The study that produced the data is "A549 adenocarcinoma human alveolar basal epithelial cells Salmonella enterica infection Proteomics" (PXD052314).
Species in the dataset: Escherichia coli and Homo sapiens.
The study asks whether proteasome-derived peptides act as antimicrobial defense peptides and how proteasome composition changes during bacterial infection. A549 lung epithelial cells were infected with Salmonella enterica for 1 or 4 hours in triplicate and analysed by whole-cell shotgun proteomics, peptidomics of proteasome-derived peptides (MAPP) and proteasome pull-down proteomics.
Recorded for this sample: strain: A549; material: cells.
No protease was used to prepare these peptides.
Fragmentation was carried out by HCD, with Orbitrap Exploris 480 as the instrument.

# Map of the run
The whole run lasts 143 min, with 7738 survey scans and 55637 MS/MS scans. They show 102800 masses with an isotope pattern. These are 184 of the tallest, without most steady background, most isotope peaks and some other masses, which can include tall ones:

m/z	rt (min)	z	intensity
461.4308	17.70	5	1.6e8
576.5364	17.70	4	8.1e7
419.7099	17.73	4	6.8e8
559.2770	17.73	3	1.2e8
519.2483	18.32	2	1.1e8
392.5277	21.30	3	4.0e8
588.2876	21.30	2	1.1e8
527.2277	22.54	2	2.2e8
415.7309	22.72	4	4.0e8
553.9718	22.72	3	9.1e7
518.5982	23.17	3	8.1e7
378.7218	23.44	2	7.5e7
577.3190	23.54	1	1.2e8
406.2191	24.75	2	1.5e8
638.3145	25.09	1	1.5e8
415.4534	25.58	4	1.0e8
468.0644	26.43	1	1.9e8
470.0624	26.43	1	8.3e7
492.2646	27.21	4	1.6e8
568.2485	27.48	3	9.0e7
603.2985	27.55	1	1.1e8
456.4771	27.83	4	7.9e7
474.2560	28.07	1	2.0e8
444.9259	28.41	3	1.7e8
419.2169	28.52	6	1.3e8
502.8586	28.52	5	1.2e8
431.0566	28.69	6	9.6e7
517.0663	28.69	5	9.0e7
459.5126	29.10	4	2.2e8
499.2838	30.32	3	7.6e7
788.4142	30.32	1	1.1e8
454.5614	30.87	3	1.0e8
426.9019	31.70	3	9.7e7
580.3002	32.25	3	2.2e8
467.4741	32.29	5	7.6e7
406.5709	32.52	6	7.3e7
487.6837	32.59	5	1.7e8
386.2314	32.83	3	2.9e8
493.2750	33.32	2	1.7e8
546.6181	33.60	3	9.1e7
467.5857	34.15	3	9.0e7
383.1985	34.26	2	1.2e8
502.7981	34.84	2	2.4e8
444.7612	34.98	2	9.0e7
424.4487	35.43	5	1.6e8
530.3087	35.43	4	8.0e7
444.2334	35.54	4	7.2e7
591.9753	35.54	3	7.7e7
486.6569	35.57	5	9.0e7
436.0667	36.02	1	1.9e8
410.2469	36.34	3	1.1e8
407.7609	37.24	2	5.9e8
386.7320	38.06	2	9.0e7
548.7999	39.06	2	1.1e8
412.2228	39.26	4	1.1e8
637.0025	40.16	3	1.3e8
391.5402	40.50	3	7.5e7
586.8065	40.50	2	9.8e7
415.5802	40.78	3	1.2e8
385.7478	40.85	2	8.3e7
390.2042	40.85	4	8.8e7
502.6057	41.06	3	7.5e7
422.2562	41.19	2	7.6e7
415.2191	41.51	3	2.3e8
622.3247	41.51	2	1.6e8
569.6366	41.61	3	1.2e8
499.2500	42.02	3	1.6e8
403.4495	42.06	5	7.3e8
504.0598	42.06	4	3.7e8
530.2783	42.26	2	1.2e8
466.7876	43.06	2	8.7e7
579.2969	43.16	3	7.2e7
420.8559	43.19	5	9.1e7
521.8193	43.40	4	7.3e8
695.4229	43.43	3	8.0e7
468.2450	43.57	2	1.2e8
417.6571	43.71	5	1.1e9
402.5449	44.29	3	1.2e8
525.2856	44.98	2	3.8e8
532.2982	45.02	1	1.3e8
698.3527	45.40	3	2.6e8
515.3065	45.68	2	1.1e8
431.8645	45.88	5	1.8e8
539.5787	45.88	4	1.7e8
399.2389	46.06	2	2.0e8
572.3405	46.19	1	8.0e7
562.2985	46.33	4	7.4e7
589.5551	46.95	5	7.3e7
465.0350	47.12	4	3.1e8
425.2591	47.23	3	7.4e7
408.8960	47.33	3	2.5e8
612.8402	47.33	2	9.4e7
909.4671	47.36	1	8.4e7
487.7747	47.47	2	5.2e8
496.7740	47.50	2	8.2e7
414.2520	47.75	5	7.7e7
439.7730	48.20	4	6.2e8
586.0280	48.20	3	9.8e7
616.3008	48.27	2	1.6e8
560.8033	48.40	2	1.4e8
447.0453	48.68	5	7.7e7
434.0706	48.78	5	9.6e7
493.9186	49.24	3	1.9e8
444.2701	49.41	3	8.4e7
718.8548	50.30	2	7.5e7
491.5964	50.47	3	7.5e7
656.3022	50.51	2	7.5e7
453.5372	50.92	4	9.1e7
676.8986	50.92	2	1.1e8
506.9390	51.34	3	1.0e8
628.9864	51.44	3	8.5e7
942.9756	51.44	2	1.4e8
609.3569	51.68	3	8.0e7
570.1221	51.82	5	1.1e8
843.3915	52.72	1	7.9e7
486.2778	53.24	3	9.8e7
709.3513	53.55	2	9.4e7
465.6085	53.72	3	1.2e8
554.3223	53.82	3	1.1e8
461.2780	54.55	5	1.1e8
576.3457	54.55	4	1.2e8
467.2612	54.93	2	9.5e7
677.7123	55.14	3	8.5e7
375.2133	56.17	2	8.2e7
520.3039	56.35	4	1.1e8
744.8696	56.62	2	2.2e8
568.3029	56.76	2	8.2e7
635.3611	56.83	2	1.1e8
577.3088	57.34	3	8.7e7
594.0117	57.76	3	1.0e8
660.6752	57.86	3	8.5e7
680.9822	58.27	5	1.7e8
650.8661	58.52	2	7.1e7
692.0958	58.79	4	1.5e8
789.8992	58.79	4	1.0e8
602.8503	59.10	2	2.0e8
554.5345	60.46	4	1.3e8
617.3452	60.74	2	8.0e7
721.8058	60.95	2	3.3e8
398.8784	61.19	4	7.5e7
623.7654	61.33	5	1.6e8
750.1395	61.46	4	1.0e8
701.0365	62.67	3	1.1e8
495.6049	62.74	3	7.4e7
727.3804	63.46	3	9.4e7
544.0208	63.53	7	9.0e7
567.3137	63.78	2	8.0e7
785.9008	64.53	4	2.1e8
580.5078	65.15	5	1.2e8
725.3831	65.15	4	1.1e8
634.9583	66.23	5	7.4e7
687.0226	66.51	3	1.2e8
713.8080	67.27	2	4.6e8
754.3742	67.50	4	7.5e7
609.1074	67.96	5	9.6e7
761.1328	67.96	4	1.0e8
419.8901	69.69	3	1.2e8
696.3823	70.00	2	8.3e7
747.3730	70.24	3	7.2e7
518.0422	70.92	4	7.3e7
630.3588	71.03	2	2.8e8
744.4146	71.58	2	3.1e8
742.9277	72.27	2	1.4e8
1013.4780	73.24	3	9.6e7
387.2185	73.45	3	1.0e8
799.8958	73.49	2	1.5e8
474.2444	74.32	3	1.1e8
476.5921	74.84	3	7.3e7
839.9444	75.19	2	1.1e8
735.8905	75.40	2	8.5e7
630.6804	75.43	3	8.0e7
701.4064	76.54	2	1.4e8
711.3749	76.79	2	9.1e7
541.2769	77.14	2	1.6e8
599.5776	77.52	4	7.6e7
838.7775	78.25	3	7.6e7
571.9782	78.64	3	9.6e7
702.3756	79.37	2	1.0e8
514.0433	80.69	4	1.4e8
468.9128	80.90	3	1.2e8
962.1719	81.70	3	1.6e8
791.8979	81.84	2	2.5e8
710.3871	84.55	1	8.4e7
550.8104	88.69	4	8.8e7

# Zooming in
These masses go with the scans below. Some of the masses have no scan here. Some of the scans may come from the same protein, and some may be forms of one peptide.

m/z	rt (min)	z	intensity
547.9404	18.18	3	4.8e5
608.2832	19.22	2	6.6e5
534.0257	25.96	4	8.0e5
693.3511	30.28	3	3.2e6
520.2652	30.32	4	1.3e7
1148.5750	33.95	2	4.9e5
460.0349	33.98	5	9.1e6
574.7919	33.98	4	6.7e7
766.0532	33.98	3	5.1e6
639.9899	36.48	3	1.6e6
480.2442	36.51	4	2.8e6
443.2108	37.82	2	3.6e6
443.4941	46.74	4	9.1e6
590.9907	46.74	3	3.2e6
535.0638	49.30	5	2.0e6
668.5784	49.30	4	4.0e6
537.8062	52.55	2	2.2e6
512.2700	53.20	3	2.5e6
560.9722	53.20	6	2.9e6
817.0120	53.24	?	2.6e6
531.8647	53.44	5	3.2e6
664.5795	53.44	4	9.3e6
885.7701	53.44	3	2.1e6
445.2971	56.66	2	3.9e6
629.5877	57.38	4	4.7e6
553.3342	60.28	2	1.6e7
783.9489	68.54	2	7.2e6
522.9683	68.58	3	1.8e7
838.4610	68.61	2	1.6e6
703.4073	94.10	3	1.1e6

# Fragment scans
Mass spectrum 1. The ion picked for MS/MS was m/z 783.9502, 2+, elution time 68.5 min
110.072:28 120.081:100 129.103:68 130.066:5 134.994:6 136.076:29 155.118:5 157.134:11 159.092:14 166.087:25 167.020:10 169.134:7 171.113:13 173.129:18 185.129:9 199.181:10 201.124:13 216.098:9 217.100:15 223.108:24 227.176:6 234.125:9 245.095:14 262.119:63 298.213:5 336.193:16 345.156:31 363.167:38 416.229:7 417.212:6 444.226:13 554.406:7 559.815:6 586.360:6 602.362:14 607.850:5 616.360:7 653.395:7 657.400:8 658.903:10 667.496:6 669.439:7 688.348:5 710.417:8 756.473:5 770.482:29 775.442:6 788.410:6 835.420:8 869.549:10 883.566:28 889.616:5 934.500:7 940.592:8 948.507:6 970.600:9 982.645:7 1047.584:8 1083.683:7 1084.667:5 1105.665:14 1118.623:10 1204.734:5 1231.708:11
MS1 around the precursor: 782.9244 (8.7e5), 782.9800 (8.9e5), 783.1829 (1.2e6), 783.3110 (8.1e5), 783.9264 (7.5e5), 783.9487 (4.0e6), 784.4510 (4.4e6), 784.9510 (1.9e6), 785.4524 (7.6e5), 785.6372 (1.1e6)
Sequence: FNTVTDKKIAILGF (0.99)
Protein: UDP-glucose 6-dehydrogenase (UGDH, O60701)
Labelled peaks: 120.081 [F immonium], 157.134 [IA-CO internal], 166.087 [y1], 171.113 [LG internal], 173.129 [TV-CO internal], 185.129 [IA internal], 199.181 [IL-CO internal], 201.124 [TV internal], 216.098 [NT internal], 223.108 [y2], 227.176 [IL internal], 234.125 [a2], 245.095 [b2-NH3], 262.119 [b2], 298.213 [IAI internal], 336.193 [y3], 345.156 [b3-H2O], 363.167 [b3], 444.226 [b4-H2O], 559.815 [b10(2+)], 607.850 [b11-NH3(2+)], 616.360 [b11(2+)], 653.395 [y12(2+)], 710.417 [y13(2+)], 775.442 [precursor-NH3(2+)], 934.500 [b8], 1047.584 [b9], 1105.665 [y10], 1118.623 [b10], 1204.734 [y11], 1231.708 [b11]

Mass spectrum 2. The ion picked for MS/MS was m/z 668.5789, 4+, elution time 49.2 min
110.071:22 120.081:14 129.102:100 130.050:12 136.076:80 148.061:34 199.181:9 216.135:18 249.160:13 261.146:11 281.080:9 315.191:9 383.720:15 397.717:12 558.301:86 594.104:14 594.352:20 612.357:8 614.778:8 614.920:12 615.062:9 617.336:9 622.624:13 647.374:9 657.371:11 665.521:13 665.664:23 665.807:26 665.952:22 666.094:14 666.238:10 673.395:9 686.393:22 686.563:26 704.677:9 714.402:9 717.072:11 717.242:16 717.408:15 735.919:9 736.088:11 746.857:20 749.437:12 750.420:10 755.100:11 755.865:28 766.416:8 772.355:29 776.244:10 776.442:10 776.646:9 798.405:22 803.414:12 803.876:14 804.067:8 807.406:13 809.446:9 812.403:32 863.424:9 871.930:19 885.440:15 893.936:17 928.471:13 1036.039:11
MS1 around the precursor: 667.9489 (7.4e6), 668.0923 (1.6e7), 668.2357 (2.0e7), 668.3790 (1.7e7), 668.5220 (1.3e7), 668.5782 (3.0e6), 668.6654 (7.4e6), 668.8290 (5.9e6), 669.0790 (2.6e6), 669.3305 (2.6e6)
Sequence: AFKKDTGDTRESSSIYISKYLM(+15.99)D (0.90)
Protein: UDP-glucose 6-dehydrogenase (UGDH, O60701)
Labelled peaks: 120.081 [F immonium], 136.076 [Y immonium], 281.080 [y2], 746.857 [b14-H2O(2+)], 755.865 [b14(2+)], 772.355 [y6], 812.403 [b15(2+)], 863.424 [b8], 885.440 [y7], 893.936 [b16(2+)]

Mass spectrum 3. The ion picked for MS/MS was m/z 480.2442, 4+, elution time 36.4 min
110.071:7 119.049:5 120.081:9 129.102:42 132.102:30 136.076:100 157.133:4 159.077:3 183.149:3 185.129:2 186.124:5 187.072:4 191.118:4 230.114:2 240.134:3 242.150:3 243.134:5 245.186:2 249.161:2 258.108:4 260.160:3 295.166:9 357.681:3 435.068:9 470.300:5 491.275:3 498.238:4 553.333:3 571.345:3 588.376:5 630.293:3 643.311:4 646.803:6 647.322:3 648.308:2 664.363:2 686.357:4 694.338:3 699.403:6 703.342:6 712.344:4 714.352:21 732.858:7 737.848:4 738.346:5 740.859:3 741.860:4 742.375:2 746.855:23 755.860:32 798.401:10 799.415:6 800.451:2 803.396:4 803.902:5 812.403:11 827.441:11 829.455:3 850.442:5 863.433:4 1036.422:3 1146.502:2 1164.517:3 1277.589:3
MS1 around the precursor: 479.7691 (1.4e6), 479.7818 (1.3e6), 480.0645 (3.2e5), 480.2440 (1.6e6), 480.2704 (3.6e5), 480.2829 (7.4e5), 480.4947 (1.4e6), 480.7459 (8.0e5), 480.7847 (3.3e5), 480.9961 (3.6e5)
Against scan 2, this peptide measures about 753.34 Da lighter. Recurring here: scan 2's b8, b14(2+) and b15(2+). Moved by the same mass: that scan's y7 to 132.102 (y1 here).
Sequence: AFKKDTGDTRESSSIYI (0.90)
Protein: UDP-glucose 6-dehydrogenase (UGDH, O60701)
Labelled peaks: 120.081 [F immonium], 132.102 [y1], 136.076 [Y immonium], 159.077 [TG internal], 191.118 [a2], 295.166 [y2], 703.342 [b13-H2O(2+)], 712.344 [b13(2+)], 746.855 [b14-H2O(2+)], 755.860 [b14(2+)], 803.396 [b15-H2O(2+)], 803.902 [b15-H2O(2+) isotope], 812.403 [b15(2+)], 863.433 [b8]

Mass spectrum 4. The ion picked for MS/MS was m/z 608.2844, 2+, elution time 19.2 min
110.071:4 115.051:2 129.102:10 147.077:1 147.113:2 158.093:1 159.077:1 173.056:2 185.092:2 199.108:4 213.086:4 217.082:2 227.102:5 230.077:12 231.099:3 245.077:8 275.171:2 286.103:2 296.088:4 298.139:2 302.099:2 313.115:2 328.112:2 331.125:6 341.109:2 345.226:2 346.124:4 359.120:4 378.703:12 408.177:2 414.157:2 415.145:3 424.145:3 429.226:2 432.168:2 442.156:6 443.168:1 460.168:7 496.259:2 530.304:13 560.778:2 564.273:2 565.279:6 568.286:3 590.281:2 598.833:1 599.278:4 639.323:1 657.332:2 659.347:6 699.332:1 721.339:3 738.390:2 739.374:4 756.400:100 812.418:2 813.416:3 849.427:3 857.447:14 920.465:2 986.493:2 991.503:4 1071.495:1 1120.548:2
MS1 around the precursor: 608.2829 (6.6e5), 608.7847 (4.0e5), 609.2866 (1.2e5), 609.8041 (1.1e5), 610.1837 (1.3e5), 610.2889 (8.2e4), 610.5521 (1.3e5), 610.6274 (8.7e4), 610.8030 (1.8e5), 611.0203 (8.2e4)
Sequence: GGDETPEGQRAV (0.99)
Protein: UDP-glucose 6-dehydrogenase (UGDH, O60701)
Labelled peaks: 115.051 [b2], 173.056 [GD internal], 199.108 [TP internal], 213.086 [ET-H2O internal], 217.082 [DE-CO internal], 227.102 [PE internal], 230.077 [b3], 231.099 [ET internal], 245.077 [DE internal], 302.099 [GDE internal], 328.112 [DET-H2O internal], 331.125 [a4], 341.109 [b4-H2O], 345.226 [y3], 346.124 [DET internal], 359.120 [b4], 378.703 [y7(2+)], 429.226 [y8(2+)], 442.156 [b5-H2O], 460.168 [b5], 530.304 [y5], 568.286 [PEGQR internal], 599.278 [precursor-H2O(2+)], 639.323 [PEGQRA internal], 659.347 [y6], 738.390 [y7-H2O], 739.374 [y7-NH3], 756.400 [y7], 857.447 [y8], 986.493 [y9]

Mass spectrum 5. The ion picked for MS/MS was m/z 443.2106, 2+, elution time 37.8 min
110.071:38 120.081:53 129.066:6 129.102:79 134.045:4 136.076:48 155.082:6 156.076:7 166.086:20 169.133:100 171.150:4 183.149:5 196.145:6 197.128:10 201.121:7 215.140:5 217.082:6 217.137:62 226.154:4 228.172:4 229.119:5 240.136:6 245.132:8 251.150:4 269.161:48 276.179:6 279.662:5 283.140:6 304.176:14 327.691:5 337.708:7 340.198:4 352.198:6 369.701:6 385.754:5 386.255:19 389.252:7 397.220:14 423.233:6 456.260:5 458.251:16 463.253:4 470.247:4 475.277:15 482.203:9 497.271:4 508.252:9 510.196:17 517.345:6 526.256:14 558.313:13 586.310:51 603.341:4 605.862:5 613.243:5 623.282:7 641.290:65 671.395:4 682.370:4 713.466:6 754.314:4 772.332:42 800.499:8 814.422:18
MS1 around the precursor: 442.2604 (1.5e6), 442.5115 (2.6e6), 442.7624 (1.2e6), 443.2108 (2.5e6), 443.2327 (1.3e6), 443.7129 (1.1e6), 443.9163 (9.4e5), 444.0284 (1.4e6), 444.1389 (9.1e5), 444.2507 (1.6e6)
Sequence: LMDEGAHL (0.99)
Protein: UDP-glucose 6-dehydrogenase (UGDH, O60701)
Labelled peaks: 110.071 [H immonium], 217.137 [a2], 245.132 [b2], 251.150 [y2-H2O], 269.161 [y2], 340.198 [y3], 397.220 [y4], 508.252 [y5-H2O], 526.256 [y5], 623.282 [y6-H2O], 641.290 [y6], 754.314 [b7], 772.332 [y7]

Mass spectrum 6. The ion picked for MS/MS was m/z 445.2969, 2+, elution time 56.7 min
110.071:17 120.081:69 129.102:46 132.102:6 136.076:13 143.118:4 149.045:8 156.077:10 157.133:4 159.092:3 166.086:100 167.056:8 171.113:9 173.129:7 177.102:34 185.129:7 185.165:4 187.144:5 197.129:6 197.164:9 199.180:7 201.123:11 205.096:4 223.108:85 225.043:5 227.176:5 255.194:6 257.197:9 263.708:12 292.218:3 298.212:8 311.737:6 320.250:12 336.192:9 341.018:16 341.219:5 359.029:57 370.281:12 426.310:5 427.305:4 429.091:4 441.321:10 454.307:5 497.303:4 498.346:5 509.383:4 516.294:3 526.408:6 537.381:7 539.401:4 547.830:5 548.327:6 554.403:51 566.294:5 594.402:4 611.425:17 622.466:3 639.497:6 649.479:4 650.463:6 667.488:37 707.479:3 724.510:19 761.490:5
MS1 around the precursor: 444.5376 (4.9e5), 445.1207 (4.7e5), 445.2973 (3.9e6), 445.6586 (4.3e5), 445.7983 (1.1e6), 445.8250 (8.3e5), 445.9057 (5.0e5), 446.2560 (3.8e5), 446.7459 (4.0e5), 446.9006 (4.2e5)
Against scan 1, this peptide measures about 677.31 Da lighter. Recurring here: that scan's y1, y2 and y3. Moved by the same mass: scan 1's b8 to 257.197 (b2 here), b9 to 370.281 (b3 here), b10 to 441.321 (b4 here), b11 to 554.403 (b5 here).
Sequence: KKIAILGF (0.98)
Protein: UDP-glucose 6-dehydrogenase (UGDH, O60701)
Labelled peaks: 120.081 [F immonium], 143.118 [LG-CO internal], 157.133 [IA-CO internal], 166.086 [y1], 171.113 [LG internal], 185.129 [IA internal], 199.180 [IL-CO internal], 205.096 [y2-H2O], 223.108 [y2], 227.176 [IL internal], 257.197 [b2], 298.212 [IAI internal], 336.192 [y3], 370.281 [b3], 426.310 [KIAI internal], 441.321 [b4], 526.408 [a5], 537.381 [b5-NH3], 554.403 [b5], 649.479 [b6-H2O], 650.463 [b6-NH3], 667.488 [b6], 707.479 [b7-NH3], 724.510 [b7], 761.490 [y7]

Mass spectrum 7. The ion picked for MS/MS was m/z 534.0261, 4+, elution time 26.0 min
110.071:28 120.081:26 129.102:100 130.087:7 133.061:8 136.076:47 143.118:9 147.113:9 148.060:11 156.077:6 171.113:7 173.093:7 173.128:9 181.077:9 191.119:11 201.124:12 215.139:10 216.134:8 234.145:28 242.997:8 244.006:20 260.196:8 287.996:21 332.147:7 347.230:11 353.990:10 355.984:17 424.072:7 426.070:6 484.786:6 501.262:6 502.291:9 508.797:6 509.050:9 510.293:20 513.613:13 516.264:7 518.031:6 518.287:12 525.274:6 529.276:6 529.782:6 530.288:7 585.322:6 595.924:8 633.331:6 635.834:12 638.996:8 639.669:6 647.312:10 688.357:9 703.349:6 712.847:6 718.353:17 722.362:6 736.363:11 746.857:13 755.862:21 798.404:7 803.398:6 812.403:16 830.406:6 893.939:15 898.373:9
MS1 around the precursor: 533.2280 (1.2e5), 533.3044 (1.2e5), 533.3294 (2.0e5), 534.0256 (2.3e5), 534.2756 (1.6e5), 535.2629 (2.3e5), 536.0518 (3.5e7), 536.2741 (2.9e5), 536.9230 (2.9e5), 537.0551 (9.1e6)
Against scan 3, this peptide measures about 215.13 Da heavier. Recurring here: scan 3's b14(2+) and b15(2+). Moved by the same mass: scan 3's y1 to 347.230 (y3 here), y2 to 510.293 (y4 here).
Sequence: AFKKDTGDTRESSSIYISK (0.90)
Protein: UDP-glucose 6-dehydrogenase (UGDH, O60701)
Labelled peaks: 120.081 [F immonium], 129.102 [y1-H2O], 130.087 [y1-NH3], 136.076 [Y immonium], 147.113 [y1], 191.119 [a2], 216.134 [y2-H2O], 234.145 [y2], 347.230 [y3], 510.293 [y4], 516.264 [y18(4+)], 635.834 [y11(2+)], 638.996 [y17(3+)], 703.349 [b13-H2O(2+)], 712.847 [y13-H2O(2+)], 746.857 [b14-H2O(2+)], 755.862 [b14(2+)], 803.398 [b15-H2O(2+)], 812.403 [b15(2+)], 893.939 [b16(2+)]

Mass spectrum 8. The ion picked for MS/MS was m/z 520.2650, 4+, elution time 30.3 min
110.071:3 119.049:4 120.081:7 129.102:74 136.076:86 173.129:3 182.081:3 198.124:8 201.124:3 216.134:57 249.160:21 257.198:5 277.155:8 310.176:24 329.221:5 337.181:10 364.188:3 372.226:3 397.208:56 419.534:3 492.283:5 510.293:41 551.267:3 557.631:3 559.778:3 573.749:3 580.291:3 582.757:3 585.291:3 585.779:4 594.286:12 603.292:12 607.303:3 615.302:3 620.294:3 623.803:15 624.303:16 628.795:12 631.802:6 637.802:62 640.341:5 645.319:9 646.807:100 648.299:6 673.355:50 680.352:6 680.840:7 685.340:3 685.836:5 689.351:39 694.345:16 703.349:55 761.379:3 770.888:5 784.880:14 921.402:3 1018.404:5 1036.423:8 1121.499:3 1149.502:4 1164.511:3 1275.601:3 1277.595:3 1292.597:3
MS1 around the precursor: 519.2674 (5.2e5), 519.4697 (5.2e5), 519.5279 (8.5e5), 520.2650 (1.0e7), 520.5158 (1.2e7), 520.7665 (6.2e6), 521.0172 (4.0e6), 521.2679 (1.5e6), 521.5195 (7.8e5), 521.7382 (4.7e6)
Sequence: KKDTGDTRESSSIYISKY (0.99)
Protein: UDP-glucose 6-dehydrogenase (UGDH, O60701)
Labelled peaks: 129.102 [b2(2+)], 136.076 [Y immonium], 173.129 [SI-CO internal], 182.081 [y1], 198.124 [SK-H2O internal], 201.124 [SI internal], 216.134 [SK internal], 249.160 [IY-CO internal], 257.198 [b2], 277.155 [IY internal], 310.176 [y2], 329.221 [ISK internal], 337.181 [y5(2+)], 364.188 [SIY internal], 372.226 [b3], 397.208 [y3], 492.283 [y4-H2O], 510.293 [y4], 551.267 [b10-NH3(2+)], 559.778 [b10(2+)], 594.286 [b11-H2O(2+)], 603.292 [b11(2+)], 637.802 [b12-H2O(2+)], 645.319 [b6], 646.807 [b12(2+)], 673.355 [y5], 694.345 [b13-H2O(2+)], 703.349 [b13(2+)], 784.880 [b14(2+)], 1292.597 [b12]

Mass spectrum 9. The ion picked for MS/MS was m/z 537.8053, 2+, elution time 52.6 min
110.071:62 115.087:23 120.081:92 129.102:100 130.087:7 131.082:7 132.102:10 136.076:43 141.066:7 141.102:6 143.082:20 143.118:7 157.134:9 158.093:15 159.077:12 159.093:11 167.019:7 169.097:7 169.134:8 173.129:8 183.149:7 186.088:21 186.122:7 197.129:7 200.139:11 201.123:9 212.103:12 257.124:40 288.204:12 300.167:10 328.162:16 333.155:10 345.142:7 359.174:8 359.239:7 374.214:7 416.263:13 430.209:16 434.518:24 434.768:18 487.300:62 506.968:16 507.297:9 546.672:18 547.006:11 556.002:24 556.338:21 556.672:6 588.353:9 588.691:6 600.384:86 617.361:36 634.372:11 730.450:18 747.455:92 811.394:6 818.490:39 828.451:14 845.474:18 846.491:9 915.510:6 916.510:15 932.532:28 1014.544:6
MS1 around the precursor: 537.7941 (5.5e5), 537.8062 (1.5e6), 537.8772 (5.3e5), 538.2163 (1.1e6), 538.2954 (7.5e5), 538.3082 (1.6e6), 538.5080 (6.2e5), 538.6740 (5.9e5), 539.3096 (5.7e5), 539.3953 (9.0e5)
Sequence: AANAFLAQRI (0.99)
Protein: UDP-glucose 6-dehydrogenase (UGDH, O60701)
Labelled peaks: 115.087 [a2], 120.081 [F immonium], 132.102 [y1], 143.082 [b2], 158.093 [AN-CO internal], 186.088 [AN internal], 257.124 [b3], 288.204 [y2], 300.167 [a4], 328.162 [b4], 333.155 [NAF internal], 416.263 [y3], 487.300 [y4], 600.384 [y5], 747.455 [y6], 818.490 [y7], 915.510 [y8-NH3], 932.532 [y8]

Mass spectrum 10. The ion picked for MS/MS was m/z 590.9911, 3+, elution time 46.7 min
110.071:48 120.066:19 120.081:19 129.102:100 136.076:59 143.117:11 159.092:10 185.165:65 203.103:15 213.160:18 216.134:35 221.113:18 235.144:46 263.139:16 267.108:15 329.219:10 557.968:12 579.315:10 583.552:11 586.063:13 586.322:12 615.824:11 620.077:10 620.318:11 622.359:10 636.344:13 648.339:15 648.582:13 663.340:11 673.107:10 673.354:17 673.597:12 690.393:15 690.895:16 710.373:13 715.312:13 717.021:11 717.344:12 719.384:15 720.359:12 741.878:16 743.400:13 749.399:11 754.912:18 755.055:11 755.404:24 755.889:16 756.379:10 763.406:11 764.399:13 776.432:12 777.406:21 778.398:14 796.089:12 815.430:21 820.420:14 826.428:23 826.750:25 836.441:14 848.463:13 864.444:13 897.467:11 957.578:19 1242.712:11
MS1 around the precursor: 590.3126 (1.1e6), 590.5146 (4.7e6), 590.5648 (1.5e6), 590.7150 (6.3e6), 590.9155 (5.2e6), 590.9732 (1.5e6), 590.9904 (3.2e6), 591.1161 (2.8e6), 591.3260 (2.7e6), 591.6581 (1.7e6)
Sequence: VYEHWVPREKILTT (0.99)
Protein: UDP-glucose 6-dehydrogenase (UGDH, O60701)
Labelled peaks: 110.071 [H immonium], 120.066 [y1], 136.076 [Y immonium], 159.092 [W immonium], 203.103 [y2-H2O], 221.113 [y2], 235.144 [a2], 263.139 [b2], 557.968 [y13(3+)], 690.393 [y11(2+)], 690.895 [y11(2+) isotope], 710.373 [b11-H2O(2+)], 715.312 [b5], 719.384 [b11(2+)], 754.912 [y12(2+)], 836.441 [y13(2+)], 957.578 [y8], 1242.712 [y10]

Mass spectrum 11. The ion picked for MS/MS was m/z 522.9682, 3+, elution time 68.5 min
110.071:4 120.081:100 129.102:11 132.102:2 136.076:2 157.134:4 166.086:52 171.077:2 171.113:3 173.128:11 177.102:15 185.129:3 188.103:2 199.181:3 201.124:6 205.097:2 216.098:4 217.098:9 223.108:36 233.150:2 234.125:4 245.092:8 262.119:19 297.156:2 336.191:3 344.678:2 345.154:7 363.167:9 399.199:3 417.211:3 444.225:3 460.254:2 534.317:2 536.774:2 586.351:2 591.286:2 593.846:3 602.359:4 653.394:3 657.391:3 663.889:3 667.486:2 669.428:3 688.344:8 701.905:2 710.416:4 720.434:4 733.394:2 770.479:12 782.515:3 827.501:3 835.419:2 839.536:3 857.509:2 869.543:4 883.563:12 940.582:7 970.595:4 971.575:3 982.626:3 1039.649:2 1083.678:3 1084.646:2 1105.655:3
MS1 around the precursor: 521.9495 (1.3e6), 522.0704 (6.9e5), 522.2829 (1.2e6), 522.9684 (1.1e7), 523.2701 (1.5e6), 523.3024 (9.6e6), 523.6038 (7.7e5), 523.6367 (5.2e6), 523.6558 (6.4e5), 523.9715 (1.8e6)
Same neutral mass as scan 1, at another charge and at about the same time. The peaks in common include that scan's b2, b3, y1, y2, y3, y10, y12(2+) and y13(2+).
Sequence: FNTVTDKKIAILGF (0.99)
Protein: UDP-glucose 6-dehydrogenase (UGDH, O60701)
Labelled peaks: 120.081 [F immonium], 157.134 [IA-CO internal], 166.086 [y1], 171.113 [LG internal], 173.128 [TV-CO internal], 185.129 [IA internal], 188.103 [NT-CO internal], 201.124 [TV internal], 205.097 [y2-H2O], 216.098 [NT internal], 223.108 [y2], 234.125 [a2], 245.092 [b2-NH3], 262.119 [b2], 336.191 [y3], 345.154 [b3-H2O], 363.167 [b3], 444.225 [b4-H2O], 653.394 [y12(2+)], 663.889 [b12-H2O(2+)], 701.905 [y13-NH3(2+)], 710.416 [y13(2+)], 1105.655 [y10]

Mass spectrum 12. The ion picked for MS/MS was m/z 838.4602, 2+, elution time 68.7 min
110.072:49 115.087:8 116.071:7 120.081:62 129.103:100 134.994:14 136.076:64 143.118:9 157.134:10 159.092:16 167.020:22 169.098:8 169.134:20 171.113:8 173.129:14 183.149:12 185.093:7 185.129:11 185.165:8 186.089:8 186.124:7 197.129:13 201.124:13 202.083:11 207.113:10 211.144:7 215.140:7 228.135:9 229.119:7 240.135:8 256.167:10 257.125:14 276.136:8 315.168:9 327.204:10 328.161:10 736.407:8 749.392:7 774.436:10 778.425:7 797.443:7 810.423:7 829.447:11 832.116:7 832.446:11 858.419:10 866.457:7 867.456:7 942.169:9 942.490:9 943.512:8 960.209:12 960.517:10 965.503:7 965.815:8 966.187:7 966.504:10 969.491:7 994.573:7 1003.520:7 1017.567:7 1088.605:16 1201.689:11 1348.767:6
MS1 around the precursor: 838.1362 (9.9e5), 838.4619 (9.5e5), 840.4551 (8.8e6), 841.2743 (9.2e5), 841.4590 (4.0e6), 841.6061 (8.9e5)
Relative to scan 9, the neutral mass is about 601.31 Da heavier. Shared peaks include scan 9's b3 and b4. Shifted by that mass: that scan's y3 to 1017.567 (y9 here), y4 to 1088.605 (y10 here), y5 to 1201.689 (y11 here), y6 to 1348.767 (y12 here).
Sequence: AANAFLAQRISSINSI (0.90)
Protein: UDP-glucose 6-dehydrogenase (UGDH, O60701)
Labelled peaks: 115.087 [a2], 120.081 [F immonium], 201.124 [y2-H2O], 257.125 [b3], 315.168 [y3-H2O], 328.161 [b4], 829.447 [precursor-H2O(2+)], 943.512 [b9], 1017.567 [y9], 1088.605 [y10], 1201.689 [y11], 1348.767 [y12]

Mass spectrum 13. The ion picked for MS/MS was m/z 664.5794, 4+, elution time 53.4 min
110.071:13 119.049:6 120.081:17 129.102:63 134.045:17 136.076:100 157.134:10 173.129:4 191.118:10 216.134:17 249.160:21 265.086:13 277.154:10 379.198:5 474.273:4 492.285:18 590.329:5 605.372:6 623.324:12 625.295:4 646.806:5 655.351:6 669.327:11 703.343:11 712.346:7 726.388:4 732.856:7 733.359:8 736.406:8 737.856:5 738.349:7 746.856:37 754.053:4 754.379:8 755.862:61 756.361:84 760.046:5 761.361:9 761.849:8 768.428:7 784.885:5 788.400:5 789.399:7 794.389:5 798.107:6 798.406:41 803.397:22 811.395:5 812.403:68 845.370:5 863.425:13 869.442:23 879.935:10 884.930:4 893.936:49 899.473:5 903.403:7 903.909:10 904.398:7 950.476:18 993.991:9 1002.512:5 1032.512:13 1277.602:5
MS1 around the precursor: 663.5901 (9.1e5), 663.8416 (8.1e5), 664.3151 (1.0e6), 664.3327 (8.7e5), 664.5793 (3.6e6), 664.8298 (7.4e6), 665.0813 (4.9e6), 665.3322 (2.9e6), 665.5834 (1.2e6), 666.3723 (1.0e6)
Against scan 2, this peptide measures about 16.00 Da lighter. Shared peaks include that scan's b8, b14(2+), b15(2+) and b16(2+). Moved by the same mass: that scan's y2 to 265.086, y6 to 756.361, y7 to 869.442.
Sequence: AFKKDTGDTRESSSIYISKYLMD (0.99)
Protein: UDP-glucose 6-dehydrogenase (UGDH, O60701)
Labelled peaks: 120.081 [F immonium], 134.045 [y1], 136.076 [Y immonium], 191.118 [a2], 216.134 [SK internal], 249.160 [IY-CO internal], 265.086 [y2], 277.154 [IY internal], 379.198 [SKY internal], 492.285 [YISK internal], 590.329 [b5], 669.327 [y5], 703.343 [b13-H2O(2+)], 712.346 [b13(2+)], 738.349 [y6-H2O], 746.856 [b14-H2O(2+)], 755.862 [b14(2+)], 756.361 [y6], 760.046 [b20(3+)], 803.397 [b15-H2O(2+)], 812.403 [b15(2+)], 863.425 [b8], 869.442 [y7], 884.930 [b16-H2O(2+)], 893.936 [b16(2+)], 950.476 [b17(2+)], 993.991 [b18(2+)], 1032.512 [y8]

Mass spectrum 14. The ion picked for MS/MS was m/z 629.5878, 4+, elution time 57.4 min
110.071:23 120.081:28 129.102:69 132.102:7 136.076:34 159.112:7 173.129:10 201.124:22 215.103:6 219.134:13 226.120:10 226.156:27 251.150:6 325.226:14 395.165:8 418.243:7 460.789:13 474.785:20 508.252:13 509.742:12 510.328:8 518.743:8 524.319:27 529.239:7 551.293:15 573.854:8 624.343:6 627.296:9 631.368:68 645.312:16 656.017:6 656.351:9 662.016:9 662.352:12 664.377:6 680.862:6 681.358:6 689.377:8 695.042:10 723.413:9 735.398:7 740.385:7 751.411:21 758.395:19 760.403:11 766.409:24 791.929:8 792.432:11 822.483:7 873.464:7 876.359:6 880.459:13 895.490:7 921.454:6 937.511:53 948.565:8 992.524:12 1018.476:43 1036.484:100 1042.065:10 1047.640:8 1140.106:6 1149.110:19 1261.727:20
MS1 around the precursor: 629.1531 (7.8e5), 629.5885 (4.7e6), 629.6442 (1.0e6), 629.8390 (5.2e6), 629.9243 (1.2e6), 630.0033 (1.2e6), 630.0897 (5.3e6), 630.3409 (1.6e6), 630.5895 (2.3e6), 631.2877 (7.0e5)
Sequence: EGAHLHIYDPKVPREQIVVDLS (0.90)
Protein: UDP-glucose 6-dehydrogenase (UGDH, O60701)
Labelled peaks: 110.071 [H immonium], 136.076 [Y immonium], 201.124 [y2-H2O], 215.103 [VD internal], 219.134 [y2], 226.156 [PK internal], 251.150 [HL internal], 325.226 [PKV internal], 395.165 [b4], 508.252 [b5], 509.742 [b9-H2O(2+)], 518.743 [b9(2+)], 529.239 [HIYD internal], 624.343 [y16(3+)], 627.296 [b6-H2O], 645.312 [b6], 662.016 [b17(3+)], 662.352 [b17(3+) isotope], 680.862 [b12(2+)], 681.358 [b12(2+) isotope], 695.042 [b18(3+)], 723.413 [PREQIV internal], 740.385 [b7-H2O], 758.395 [b7], 766.409 [b20(3+)], 921.454 [b8], 992.524 [b17(2+)], 1018.476 [b9-H2O], 1036.484 [b9], 1042.065 [b18(2+)], 1140.106 [b20-H2O(2+)], 1149.110 [b20(2+)]

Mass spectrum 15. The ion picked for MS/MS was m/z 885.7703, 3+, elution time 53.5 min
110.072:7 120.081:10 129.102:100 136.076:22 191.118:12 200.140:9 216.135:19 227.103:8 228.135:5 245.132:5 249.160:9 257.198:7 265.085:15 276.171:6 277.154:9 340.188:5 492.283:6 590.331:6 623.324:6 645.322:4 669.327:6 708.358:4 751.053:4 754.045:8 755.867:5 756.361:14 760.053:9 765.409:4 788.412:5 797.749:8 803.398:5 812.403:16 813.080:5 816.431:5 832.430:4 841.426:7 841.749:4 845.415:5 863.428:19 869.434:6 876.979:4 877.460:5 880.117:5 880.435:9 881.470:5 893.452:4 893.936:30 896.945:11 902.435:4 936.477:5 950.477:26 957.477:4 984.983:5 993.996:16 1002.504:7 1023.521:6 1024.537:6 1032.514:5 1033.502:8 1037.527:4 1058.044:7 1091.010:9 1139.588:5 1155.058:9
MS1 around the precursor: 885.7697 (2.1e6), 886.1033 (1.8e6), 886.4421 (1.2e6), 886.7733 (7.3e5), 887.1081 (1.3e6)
The same neutral mass as scan 13, in a different charge state and at about the same time. The peaks in common include scan 13's b15(2+), b16(2+), b17(2+), b18(2+), y2, y5, y6 and y8.
Sequence: AFKKDTGDTRESSSIYISKYLMD (0.99)
Protein: UDP-glucose 6-dehydrogenase (UGDH, O60701)
Labelled peaks: 120.081 [F immonium], 136.076 [Y immonium], 191.118 [a2], 216.135 [SK internal], 245.132 [LM internal], 249.160 [IY-CO internal], 257.198 [KK internal], 265.085 [y2], 276.171 [FK internal], 277.154 [IY internal], 492.283 [YISK internal], 590.331 [b5], 669.327 [y5], 755.867 [b14(2+)], 756.361 [y6], 803.398 [b15-H2O(2+)], 812.403 [b15(2+)], 845.415 [b8-H2O], 863.428 [b8], 893.936 [b16(2+)], 896.945 [y15(2+)], 950.477 [b17(2+)], 984.983 [b18-H2O(2+)], 993.996 [b18(2+)], 1032.514 [y8], 1033.502 [y18(2+)], 1058.044 [b19(2+)], 1091.010 [y19(2+)], 1139.588 [b20(2+)], 1155.058 [y20(2+)]

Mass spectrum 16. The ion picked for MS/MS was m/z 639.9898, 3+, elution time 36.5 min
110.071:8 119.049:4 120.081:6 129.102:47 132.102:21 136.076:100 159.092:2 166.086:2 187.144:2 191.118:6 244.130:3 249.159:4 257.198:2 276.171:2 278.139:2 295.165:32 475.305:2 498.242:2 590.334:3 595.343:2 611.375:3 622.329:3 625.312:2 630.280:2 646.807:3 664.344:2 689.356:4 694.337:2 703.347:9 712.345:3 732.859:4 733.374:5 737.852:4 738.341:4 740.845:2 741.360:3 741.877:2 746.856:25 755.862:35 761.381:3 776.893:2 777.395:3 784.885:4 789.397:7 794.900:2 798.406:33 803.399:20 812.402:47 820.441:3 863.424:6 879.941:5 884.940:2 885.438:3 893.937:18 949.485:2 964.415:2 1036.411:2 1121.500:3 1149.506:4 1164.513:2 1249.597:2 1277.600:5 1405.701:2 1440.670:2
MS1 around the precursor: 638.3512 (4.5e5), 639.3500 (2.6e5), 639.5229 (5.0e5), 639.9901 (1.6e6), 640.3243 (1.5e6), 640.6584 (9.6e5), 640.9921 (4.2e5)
Same neutral mass as scan 3, at another charge and at about the same time. The peaks in common include that scan's b8, b13(2+), b14(2+), b15(2+), y1 and y2.
Sequence: AFKKDTGDTRESSSIYI (0.99)
Protein: UDP-glucose 6-dehydrogenase (UGDH, O60701)
Labelled peaks: 120.081 [F immonium], 132.102 [y1], 136.076 [Y immonium], 191.118 [a2], 244.130 [KD internal], 257.198 [KK internal], 276.171 [FK internal], 295.165 [y2], 475.305 [b4], 590.334 [b5], 625.312 [b11(2+)], 703.347 [b13-H2O(2+)], 712.345 [b13(2+)], 746.856 [b14-H2O(2+)], 755.862 [b14(2+)], 803.399 [b15-H2O(2+)], 812.402 [b15(2+)], 863.424 [b8], 884.940 [b16-H2O(2+)], 885.438 [b16-H2O(2+) isotope], 893.937 [b16(2+)]

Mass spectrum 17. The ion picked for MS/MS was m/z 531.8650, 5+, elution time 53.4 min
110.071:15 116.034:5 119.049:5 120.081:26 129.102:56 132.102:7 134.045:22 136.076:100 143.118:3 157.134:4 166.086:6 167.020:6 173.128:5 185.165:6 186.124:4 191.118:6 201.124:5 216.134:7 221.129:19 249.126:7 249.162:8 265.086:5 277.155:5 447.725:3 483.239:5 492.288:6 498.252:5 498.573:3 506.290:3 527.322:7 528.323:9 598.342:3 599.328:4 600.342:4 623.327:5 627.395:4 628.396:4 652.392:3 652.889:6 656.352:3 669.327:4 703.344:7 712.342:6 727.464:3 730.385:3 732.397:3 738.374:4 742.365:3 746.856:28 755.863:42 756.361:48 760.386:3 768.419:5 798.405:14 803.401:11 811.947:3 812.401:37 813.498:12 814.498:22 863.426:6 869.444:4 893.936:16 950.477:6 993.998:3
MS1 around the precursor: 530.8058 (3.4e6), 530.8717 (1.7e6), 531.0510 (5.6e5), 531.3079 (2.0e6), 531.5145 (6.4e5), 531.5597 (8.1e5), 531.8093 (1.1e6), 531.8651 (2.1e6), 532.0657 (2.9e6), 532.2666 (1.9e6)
The same neutral mass as scan 13, in a different charge state and at about the same time. The peaks in common include that scan's b16(2+), b17(2+), b18(2+), y1, y2, y5, y6 and y7.
Sequence: AFKKDTGDTRESSSIYISKYLMD (0.90)
Protein: UDP-glucose 6-dehydrogenase (UGDH, O60701)
Labelled peaks: 116.034 [y1-H2O], 120.081 [F immonium], 134.045 [y1], 136.076 [Y immonium], 173.128 [SI-CO internal], 191.118 [a2], 201.124 [SI internal], 216.134 [SK internal], 249.162 [IY-CO internal], 265.086 [y2], 277.155 [IY internal], 669.327 [y5], 703.344 [b13-H2O(2+)], 712.342 [b13(2+)], 730.385 [b7-H2O], 746.856 [b14-H2O(2+)], 755.863 [b14(2+)], 756.361 [y6], 803.401 [b15-H2O(2+)], 812.401 [b15(2+)], 863.426 [b8], 869.444 [y7], 893.936 [b16(2+)], 950.477 [b17(2+)], 993.998 [b18(2+)]

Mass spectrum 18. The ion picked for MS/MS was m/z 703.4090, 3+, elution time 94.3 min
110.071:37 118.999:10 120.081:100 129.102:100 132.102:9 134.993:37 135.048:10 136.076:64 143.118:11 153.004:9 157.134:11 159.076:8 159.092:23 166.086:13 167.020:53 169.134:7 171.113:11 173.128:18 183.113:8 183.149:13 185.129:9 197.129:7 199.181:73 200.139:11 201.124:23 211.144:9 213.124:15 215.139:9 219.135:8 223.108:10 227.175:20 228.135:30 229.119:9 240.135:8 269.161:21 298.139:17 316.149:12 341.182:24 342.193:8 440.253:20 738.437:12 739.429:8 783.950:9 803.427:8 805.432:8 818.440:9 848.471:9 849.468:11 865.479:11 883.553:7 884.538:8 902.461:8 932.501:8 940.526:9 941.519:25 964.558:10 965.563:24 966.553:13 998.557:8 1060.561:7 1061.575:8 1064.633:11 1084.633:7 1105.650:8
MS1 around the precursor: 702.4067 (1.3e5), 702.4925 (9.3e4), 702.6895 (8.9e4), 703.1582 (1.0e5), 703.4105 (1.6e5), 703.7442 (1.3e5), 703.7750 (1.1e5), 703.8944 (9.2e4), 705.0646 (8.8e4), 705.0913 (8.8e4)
Against scan 1, this peptide measures about 541.32 Da heavier. The peaks in common include scan 1's y1, y2 and y10. Moved by the same mass: that scan's b2 to 803.427 (b7 here).
Sequence: IIDSLFNTVTDKKIAILGF (0.90)
Protein: UDP-glucose 6-dehydrogenase (UGDH, O60701)
Labelled peaks: 120.081 [F immonium], 166.086 [y1], 199.181 [a2], 223.108 [y2], 227.175 [b2], 298.139 [IDS-H2O internal], 316.149 [IDS internal], 783.950 [y14(2+)], 803.427 [b7], 932.501 [y17-H2O(2+)], 941.519 [y17(2+)], 1105.650 [y10]

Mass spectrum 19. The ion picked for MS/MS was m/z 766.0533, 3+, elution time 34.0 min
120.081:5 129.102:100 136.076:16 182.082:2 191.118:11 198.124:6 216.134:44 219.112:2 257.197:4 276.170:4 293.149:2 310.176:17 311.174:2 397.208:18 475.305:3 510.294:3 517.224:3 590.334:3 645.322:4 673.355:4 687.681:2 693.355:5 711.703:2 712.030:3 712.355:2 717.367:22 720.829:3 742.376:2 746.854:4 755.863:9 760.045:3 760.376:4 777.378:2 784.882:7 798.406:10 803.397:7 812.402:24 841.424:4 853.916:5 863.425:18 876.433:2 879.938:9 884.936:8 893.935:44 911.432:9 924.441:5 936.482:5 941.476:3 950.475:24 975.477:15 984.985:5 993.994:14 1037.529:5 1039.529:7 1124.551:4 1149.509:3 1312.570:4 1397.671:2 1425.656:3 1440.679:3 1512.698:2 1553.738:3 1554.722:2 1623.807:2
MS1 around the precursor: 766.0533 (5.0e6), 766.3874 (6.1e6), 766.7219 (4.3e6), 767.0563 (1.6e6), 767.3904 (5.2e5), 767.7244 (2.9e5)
Relative to scan 7, this peptide measures about 163.06 Da heavier. The peaks in common include that scan's b14(2+), b15(2+) and b16(2+). Shifted by that mass, divided by the ion's charge: scan 7's y1 to 310.176 (y2 here), y2 to 397.208 (y3 here), y3 to 510.294 (y4 here), y4 to 673.355 (y5 here), y11(2+) to 717.367 (y12(2+) here).
Sequence: AFKKDTGDTRESSSIYISKY (0.99)
Protein: UDP-glucose 6-dehydrogenase (UGDH, O60701)
Labelled peaks: 120.081 [F immonium], 136.076 [Y immonium], 182.082 [y1], 191.118 [a2], 198.124 [SK-H2O internal], 216.134 [SK internal], 219.112 [b2], 257.197 [KK internal], 276.170 [FK internal], 293.149 [y2-NH3], 310.176 [y2], 397.208 [y3], 475.305 [b4], 510.294 [y4], 590.334 [b5], 673.355 [y5], 693.355 [y18(3+)], 712.355 [b13(2+)], 717.367 [y12(2+)], 742.376 [y19(3+)], 746.854 [b14-H2O(2+)], 755.863 [b14(2+)], 760.045 [precursor-H2O(3+)], 760.376 [precursor-NH3(3+)], 803.397 [y14(2+)], 812.402 [b15(2+)], 853.916 [y15(2+)], 863.425 [b8], 884.936 [b16-H2O(2+)], 893.935 [b16(2+)], 911.432 [y16(2+)], 941.476 [b17-H2O(2+)], 950.475 [b17(2+)], 975.477 [y17(2+)], 984.985 [b18-H2O(2+)], 993.994 [b18(2+)], 1039.529 [y18(2+)], 1623.807 [b15]

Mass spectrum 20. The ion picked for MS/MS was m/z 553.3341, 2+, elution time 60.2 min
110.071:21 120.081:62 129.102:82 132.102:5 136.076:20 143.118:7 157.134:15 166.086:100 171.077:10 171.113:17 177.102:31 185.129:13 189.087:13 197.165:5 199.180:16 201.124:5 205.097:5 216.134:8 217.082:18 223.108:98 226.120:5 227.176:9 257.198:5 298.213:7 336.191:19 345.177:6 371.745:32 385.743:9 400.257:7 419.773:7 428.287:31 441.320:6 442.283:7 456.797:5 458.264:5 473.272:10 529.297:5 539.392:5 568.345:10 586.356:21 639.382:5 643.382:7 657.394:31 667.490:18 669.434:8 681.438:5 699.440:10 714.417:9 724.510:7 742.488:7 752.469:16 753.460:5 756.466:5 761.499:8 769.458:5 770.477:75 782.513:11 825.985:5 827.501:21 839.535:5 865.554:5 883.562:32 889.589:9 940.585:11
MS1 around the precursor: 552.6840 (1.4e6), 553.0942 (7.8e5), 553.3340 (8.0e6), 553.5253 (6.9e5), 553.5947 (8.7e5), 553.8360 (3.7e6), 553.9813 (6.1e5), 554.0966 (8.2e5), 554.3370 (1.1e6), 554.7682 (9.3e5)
Compared with scan 6, the neutral mass is about 216.07 Da heavier. The peaks in common include scan 6's y1, y2, y3 and y7. Moved by the same mass: that scan's b2 to 473.272 (b4 here), b3 to 586.356 (b5 here), b4 to 657.394 (b6 here), b5 to 770.477 (b7 here), b6 to 883.562 (b8 here).
Sequence: TDKKIAILGF (0.99)
Protein: UDP-glucose 6-dehydrogenase (UGDH, O60701)
Labelled peaks: 120.081 [F immonium], 143.118 [LG-CO internal], 157.134 [IA-CO internal], 166.086 [y1], 171.113 [LG internal], 185.129 [IA internal], 189.087 [a2], 199.180 [IL-CO internal], 205.097 [y2-H2O], 217.082 [b2], 223.108 [y2], 227.176 [IL internal], 257.198 [KK internal], 298.213 [IAI internal], 336.191 [y3], 345.177 [b3], 385.743 [b7(2+)], 441.320 [KKIA internal], 442.283 [b8(2+)], 473.272 [b4], 568.345 [b5-H2O], 586.356 [b5], 639.382 [b6-H2O], 657.394 [b6], 752.469 [b7-H2O], 761.499 [y7], 770.477 [b7], 865.554 [b8-H2O], 883.562 [b8], 889.589 [y8], 940.585 [b9]

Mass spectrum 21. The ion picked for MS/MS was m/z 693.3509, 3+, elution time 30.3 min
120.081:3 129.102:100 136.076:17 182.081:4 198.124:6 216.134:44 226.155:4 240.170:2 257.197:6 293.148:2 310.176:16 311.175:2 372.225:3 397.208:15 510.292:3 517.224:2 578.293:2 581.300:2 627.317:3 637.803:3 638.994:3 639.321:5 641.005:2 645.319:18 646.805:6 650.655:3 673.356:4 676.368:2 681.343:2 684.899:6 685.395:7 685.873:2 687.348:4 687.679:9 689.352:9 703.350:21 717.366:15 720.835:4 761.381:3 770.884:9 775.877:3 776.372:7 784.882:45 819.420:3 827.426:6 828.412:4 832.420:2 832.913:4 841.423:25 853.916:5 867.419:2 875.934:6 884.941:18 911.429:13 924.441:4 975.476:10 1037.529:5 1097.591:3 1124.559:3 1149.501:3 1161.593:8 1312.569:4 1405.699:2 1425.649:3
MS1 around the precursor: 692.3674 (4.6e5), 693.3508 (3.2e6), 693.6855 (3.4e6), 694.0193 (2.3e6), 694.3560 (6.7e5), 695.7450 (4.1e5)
Same neutral mass as scan 8, at another charge and at about the same time. Recurring here: scan 8's b12(2+), b13(2+), b14(2+), y1, y2, y3, y4 and y5.
Sequence: KKDTGDTRESSSIYISKY (0.99)
Protein: UDP-glucose 6-dehydrogenase (UGDH, O60701)
Labelled peaks: 129.102 [b2(2+)], 136.076 [Y immonium], 182.081 [y1], 198.124 [SK-H2O internal], 216.134 [SK internal], 240.170 [b2-NH3], 257.197 [b2], 293.148 [y2-NH3], 310.176 [y2], 372.225 [b3], 397.208 [y3], 510.292 [y4], 637.803 [b12-H2O(2+)], 645.319 [b6], 646.805 [b12(2+)], 650.655 [y17(3+)], 673.356 [y5], 687.348 [precursor-H2O(3+)], 687.679 [precursor-NH3(3+)], 703.350 [b13(2+)], 717.366 [y12(2+)], 775.877 [b14-H2O(2+)], 776.372 [b14-NH3(2+)], 784.882 [b14(2+)], 832.420 [b15-H2O(2+)], 832.913 [b15-NH3(2+)], 841.423 [b15(2+)], 853.916 [y15(2+)], 875.934 [b16-H2O(2+)], 884.941 [b16(2+)], 911.429 [y16(2+)], 975.476 [y17(2+)], 1405.699 [b13]

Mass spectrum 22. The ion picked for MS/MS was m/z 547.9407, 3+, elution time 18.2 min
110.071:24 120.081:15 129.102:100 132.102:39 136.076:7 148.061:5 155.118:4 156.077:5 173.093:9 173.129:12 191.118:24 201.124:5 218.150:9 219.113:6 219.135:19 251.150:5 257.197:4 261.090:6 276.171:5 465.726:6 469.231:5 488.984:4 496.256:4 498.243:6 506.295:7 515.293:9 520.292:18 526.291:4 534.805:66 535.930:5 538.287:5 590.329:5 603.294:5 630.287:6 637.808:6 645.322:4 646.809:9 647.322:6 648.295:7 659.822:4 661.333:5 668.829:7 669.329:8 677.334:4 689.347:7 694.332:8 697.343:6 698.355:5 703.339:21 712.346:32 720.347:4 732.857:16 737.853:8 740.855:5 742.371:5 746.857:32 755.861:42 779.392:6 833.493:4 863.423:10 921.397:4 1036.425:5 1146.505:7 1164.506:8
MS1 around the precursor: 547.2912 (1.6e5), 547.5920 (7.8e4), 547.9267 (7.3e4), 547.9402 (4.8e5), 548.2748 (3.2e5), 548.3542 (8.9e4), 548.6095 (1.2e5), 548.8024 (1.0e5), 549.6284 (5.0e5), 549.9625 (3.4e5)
Compared with scan 16, this peptide measures about 276.15 Da lighter. Recurring here: that scan's b5, b8, b13(2+), b14(2+) and y1.
Sequence: AFKKDTGDTRESSSI (0.99)
Protein: UDP-glucose 6-dehydrogenase (UGDH, O60701)
Labelled peaks: 120.081 [F immonium], 132.102 [y1], 191.118 [a2], 201.124 [y2-H2O], 219.113 [b2], 219.135 [y2], 590.329 [b5], 659.822 [b12-H2O(2+)], 668.829 [b12(2+)], 669.329 [b12(2+) isotope], 703.339 [b13-H2O(2+)], 712.346 [b13(2+)], 746.857 [b14-H2O(2+)], 755.861 [b14(2+)], 779.392 [y7], 863.423 [b8]

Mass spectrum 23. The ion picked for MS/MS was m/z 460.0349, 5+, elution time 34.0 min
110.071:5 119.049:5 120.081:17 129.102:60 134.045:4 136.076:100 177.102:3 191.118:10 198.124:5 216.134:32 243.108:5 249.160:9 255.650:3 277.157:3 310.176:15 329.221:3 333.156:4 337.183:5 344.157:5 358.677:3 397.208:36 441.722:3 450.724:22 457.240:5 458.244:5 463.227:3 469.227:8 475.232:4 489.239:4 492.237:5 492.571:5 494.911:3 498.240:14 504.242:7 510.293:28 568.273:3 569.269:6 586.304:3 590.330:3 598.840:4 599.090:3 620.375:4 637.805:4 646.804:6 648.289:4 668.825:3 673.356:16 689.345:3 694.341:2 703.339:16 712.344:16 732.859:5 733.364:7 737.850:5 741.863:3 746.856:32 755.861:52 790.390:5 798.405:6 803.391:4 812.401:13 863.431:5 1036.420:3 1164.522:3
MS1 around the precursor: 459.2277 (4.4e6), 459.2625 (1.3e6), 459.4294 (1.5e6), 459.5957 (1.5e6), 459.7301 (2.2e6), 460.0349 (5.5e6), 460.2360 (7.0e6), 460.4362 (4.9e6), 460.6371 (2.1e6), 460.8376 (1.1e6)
The same neutral mass as scan 19, in a different charge state and at about the same time. Shared peaks include scan 19's b13(2+), b14(2+), b15(2+), y2, y3, y4, y5 and y14(2+).
Sequence: AFKKDTGDTRESSSIYISKY (0.99)
Protein: UDP-glucose 6-dehydrogenase (UGDH, O60701)
Labelled peaks: 120.081 [F immonium], 136.076 [Y immonium], 191.118 [a2], 198.124 [SK-H2O internal], 216.134 [SK internal], 249.160 [IY-CO internal], 255.650 [y4(2+)], 277.157 [IY internal], 310.176 [y2], 329.221 [ISK internal], 337.183 [y5(2+)], 397.208 [y3], 475.232 [b13(3+)], 504.242 [b14(3+)], 510.293 [y4], 590.330 [b5], 668.825 [b12(2+)], 673.356 [y5], 703.339 [b13-H2O(2+)], 712.344 [b13(2+)], 746.856 [b14-H2O(2+)], 755.861 [b14(2+)], 803.391 [y14(2+)], 812.401 [b15(2+)], 863.431 [b8]

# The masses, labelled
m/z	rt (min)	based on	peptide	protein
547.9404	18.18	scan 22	AFKKDTGDTRESSSI	UGDH
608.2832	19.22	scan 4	GGDETPEGQRAV	UGDH
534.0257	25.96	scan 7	AFKKDTGDTRESSSIYISK	UGDH
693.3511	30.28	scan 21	KKDTGDTRESSSIYISKY	UGDH
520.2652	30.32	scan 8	KKDTGDTRESSSIYISKY	UGDH
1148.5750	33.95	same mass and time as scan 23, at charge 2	AFKKDTGDTRESSSIYISKY	UGDH
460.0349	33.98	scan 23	AFKKDTGDTRESSSIYISKY	UGDH
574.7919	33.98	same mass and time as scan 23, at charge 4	AFKKDTGDTRESSSIYISKY	UGDH
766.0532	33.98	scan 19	AFKKDTGDTRESSSIYISKY	UGDH
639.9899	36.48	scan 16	AFKKDTGDTRESSSIYI	UGDH
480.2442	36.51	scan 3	AFKKDTGDTRESSSIYI	UGDH
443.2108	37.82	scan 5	LMDEGAHL	UGDH
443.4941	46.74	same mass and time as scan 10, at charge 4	VYEHWVPREKILTT	UGDH
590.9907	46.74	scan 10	VYEHWVPREKILTT	UGDH
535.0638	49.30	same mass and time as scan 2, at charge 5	AFKKDTGDTRESSSIYISKYLM(+15.99)D	UGDH
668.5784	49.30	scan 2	AFKKDTGDTRESSSIYISKYLM(+15.99)D	UGDH
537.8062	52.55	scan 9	AANAFLAQRI	UGDH
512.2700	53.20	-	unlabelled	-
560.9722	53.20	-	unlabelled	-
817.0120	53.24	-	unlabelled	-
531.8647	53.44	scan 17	AFKKDTGDTRESSSIYISKYLMD	UGDH
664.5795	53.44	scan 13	AFKKDTGDTRESSSIYISKYLMD	UGDH
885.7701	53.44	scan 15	AFKKDTGDTRESSSIYISKYLMD	UGDH
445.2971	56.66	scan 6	KKIAILGF	UGDH
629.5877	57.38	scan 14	EGAHLHIYDPKVPREQIVVDLS	UGDH
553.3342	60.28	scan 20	TDKKIAILGF	UGDH
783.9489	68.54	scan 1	FNTVTDKKIAILGF	UGDH
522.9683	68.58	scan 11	FNTVTDKKIAILGF	UGDH
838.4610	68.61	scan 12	AANAFLAQRISSINSI	UGDH
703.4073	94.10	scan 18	IIDSLFNTVTDKKIAILGF	UGDH

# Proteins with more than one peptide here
- Scans 1, 2, 3, 4, 5, 6, 7, 8, 9, 10, 11, 12, 13, 14, 15, 16, 17, 18, 19, 20, 21, 22 and 23: 16 peptides of UDP-glucose 6-dehydrogenase (UGDH, O60701). These scans cover residues 181-192, 198-211, 222-237 and 318-381 of its 494 residues.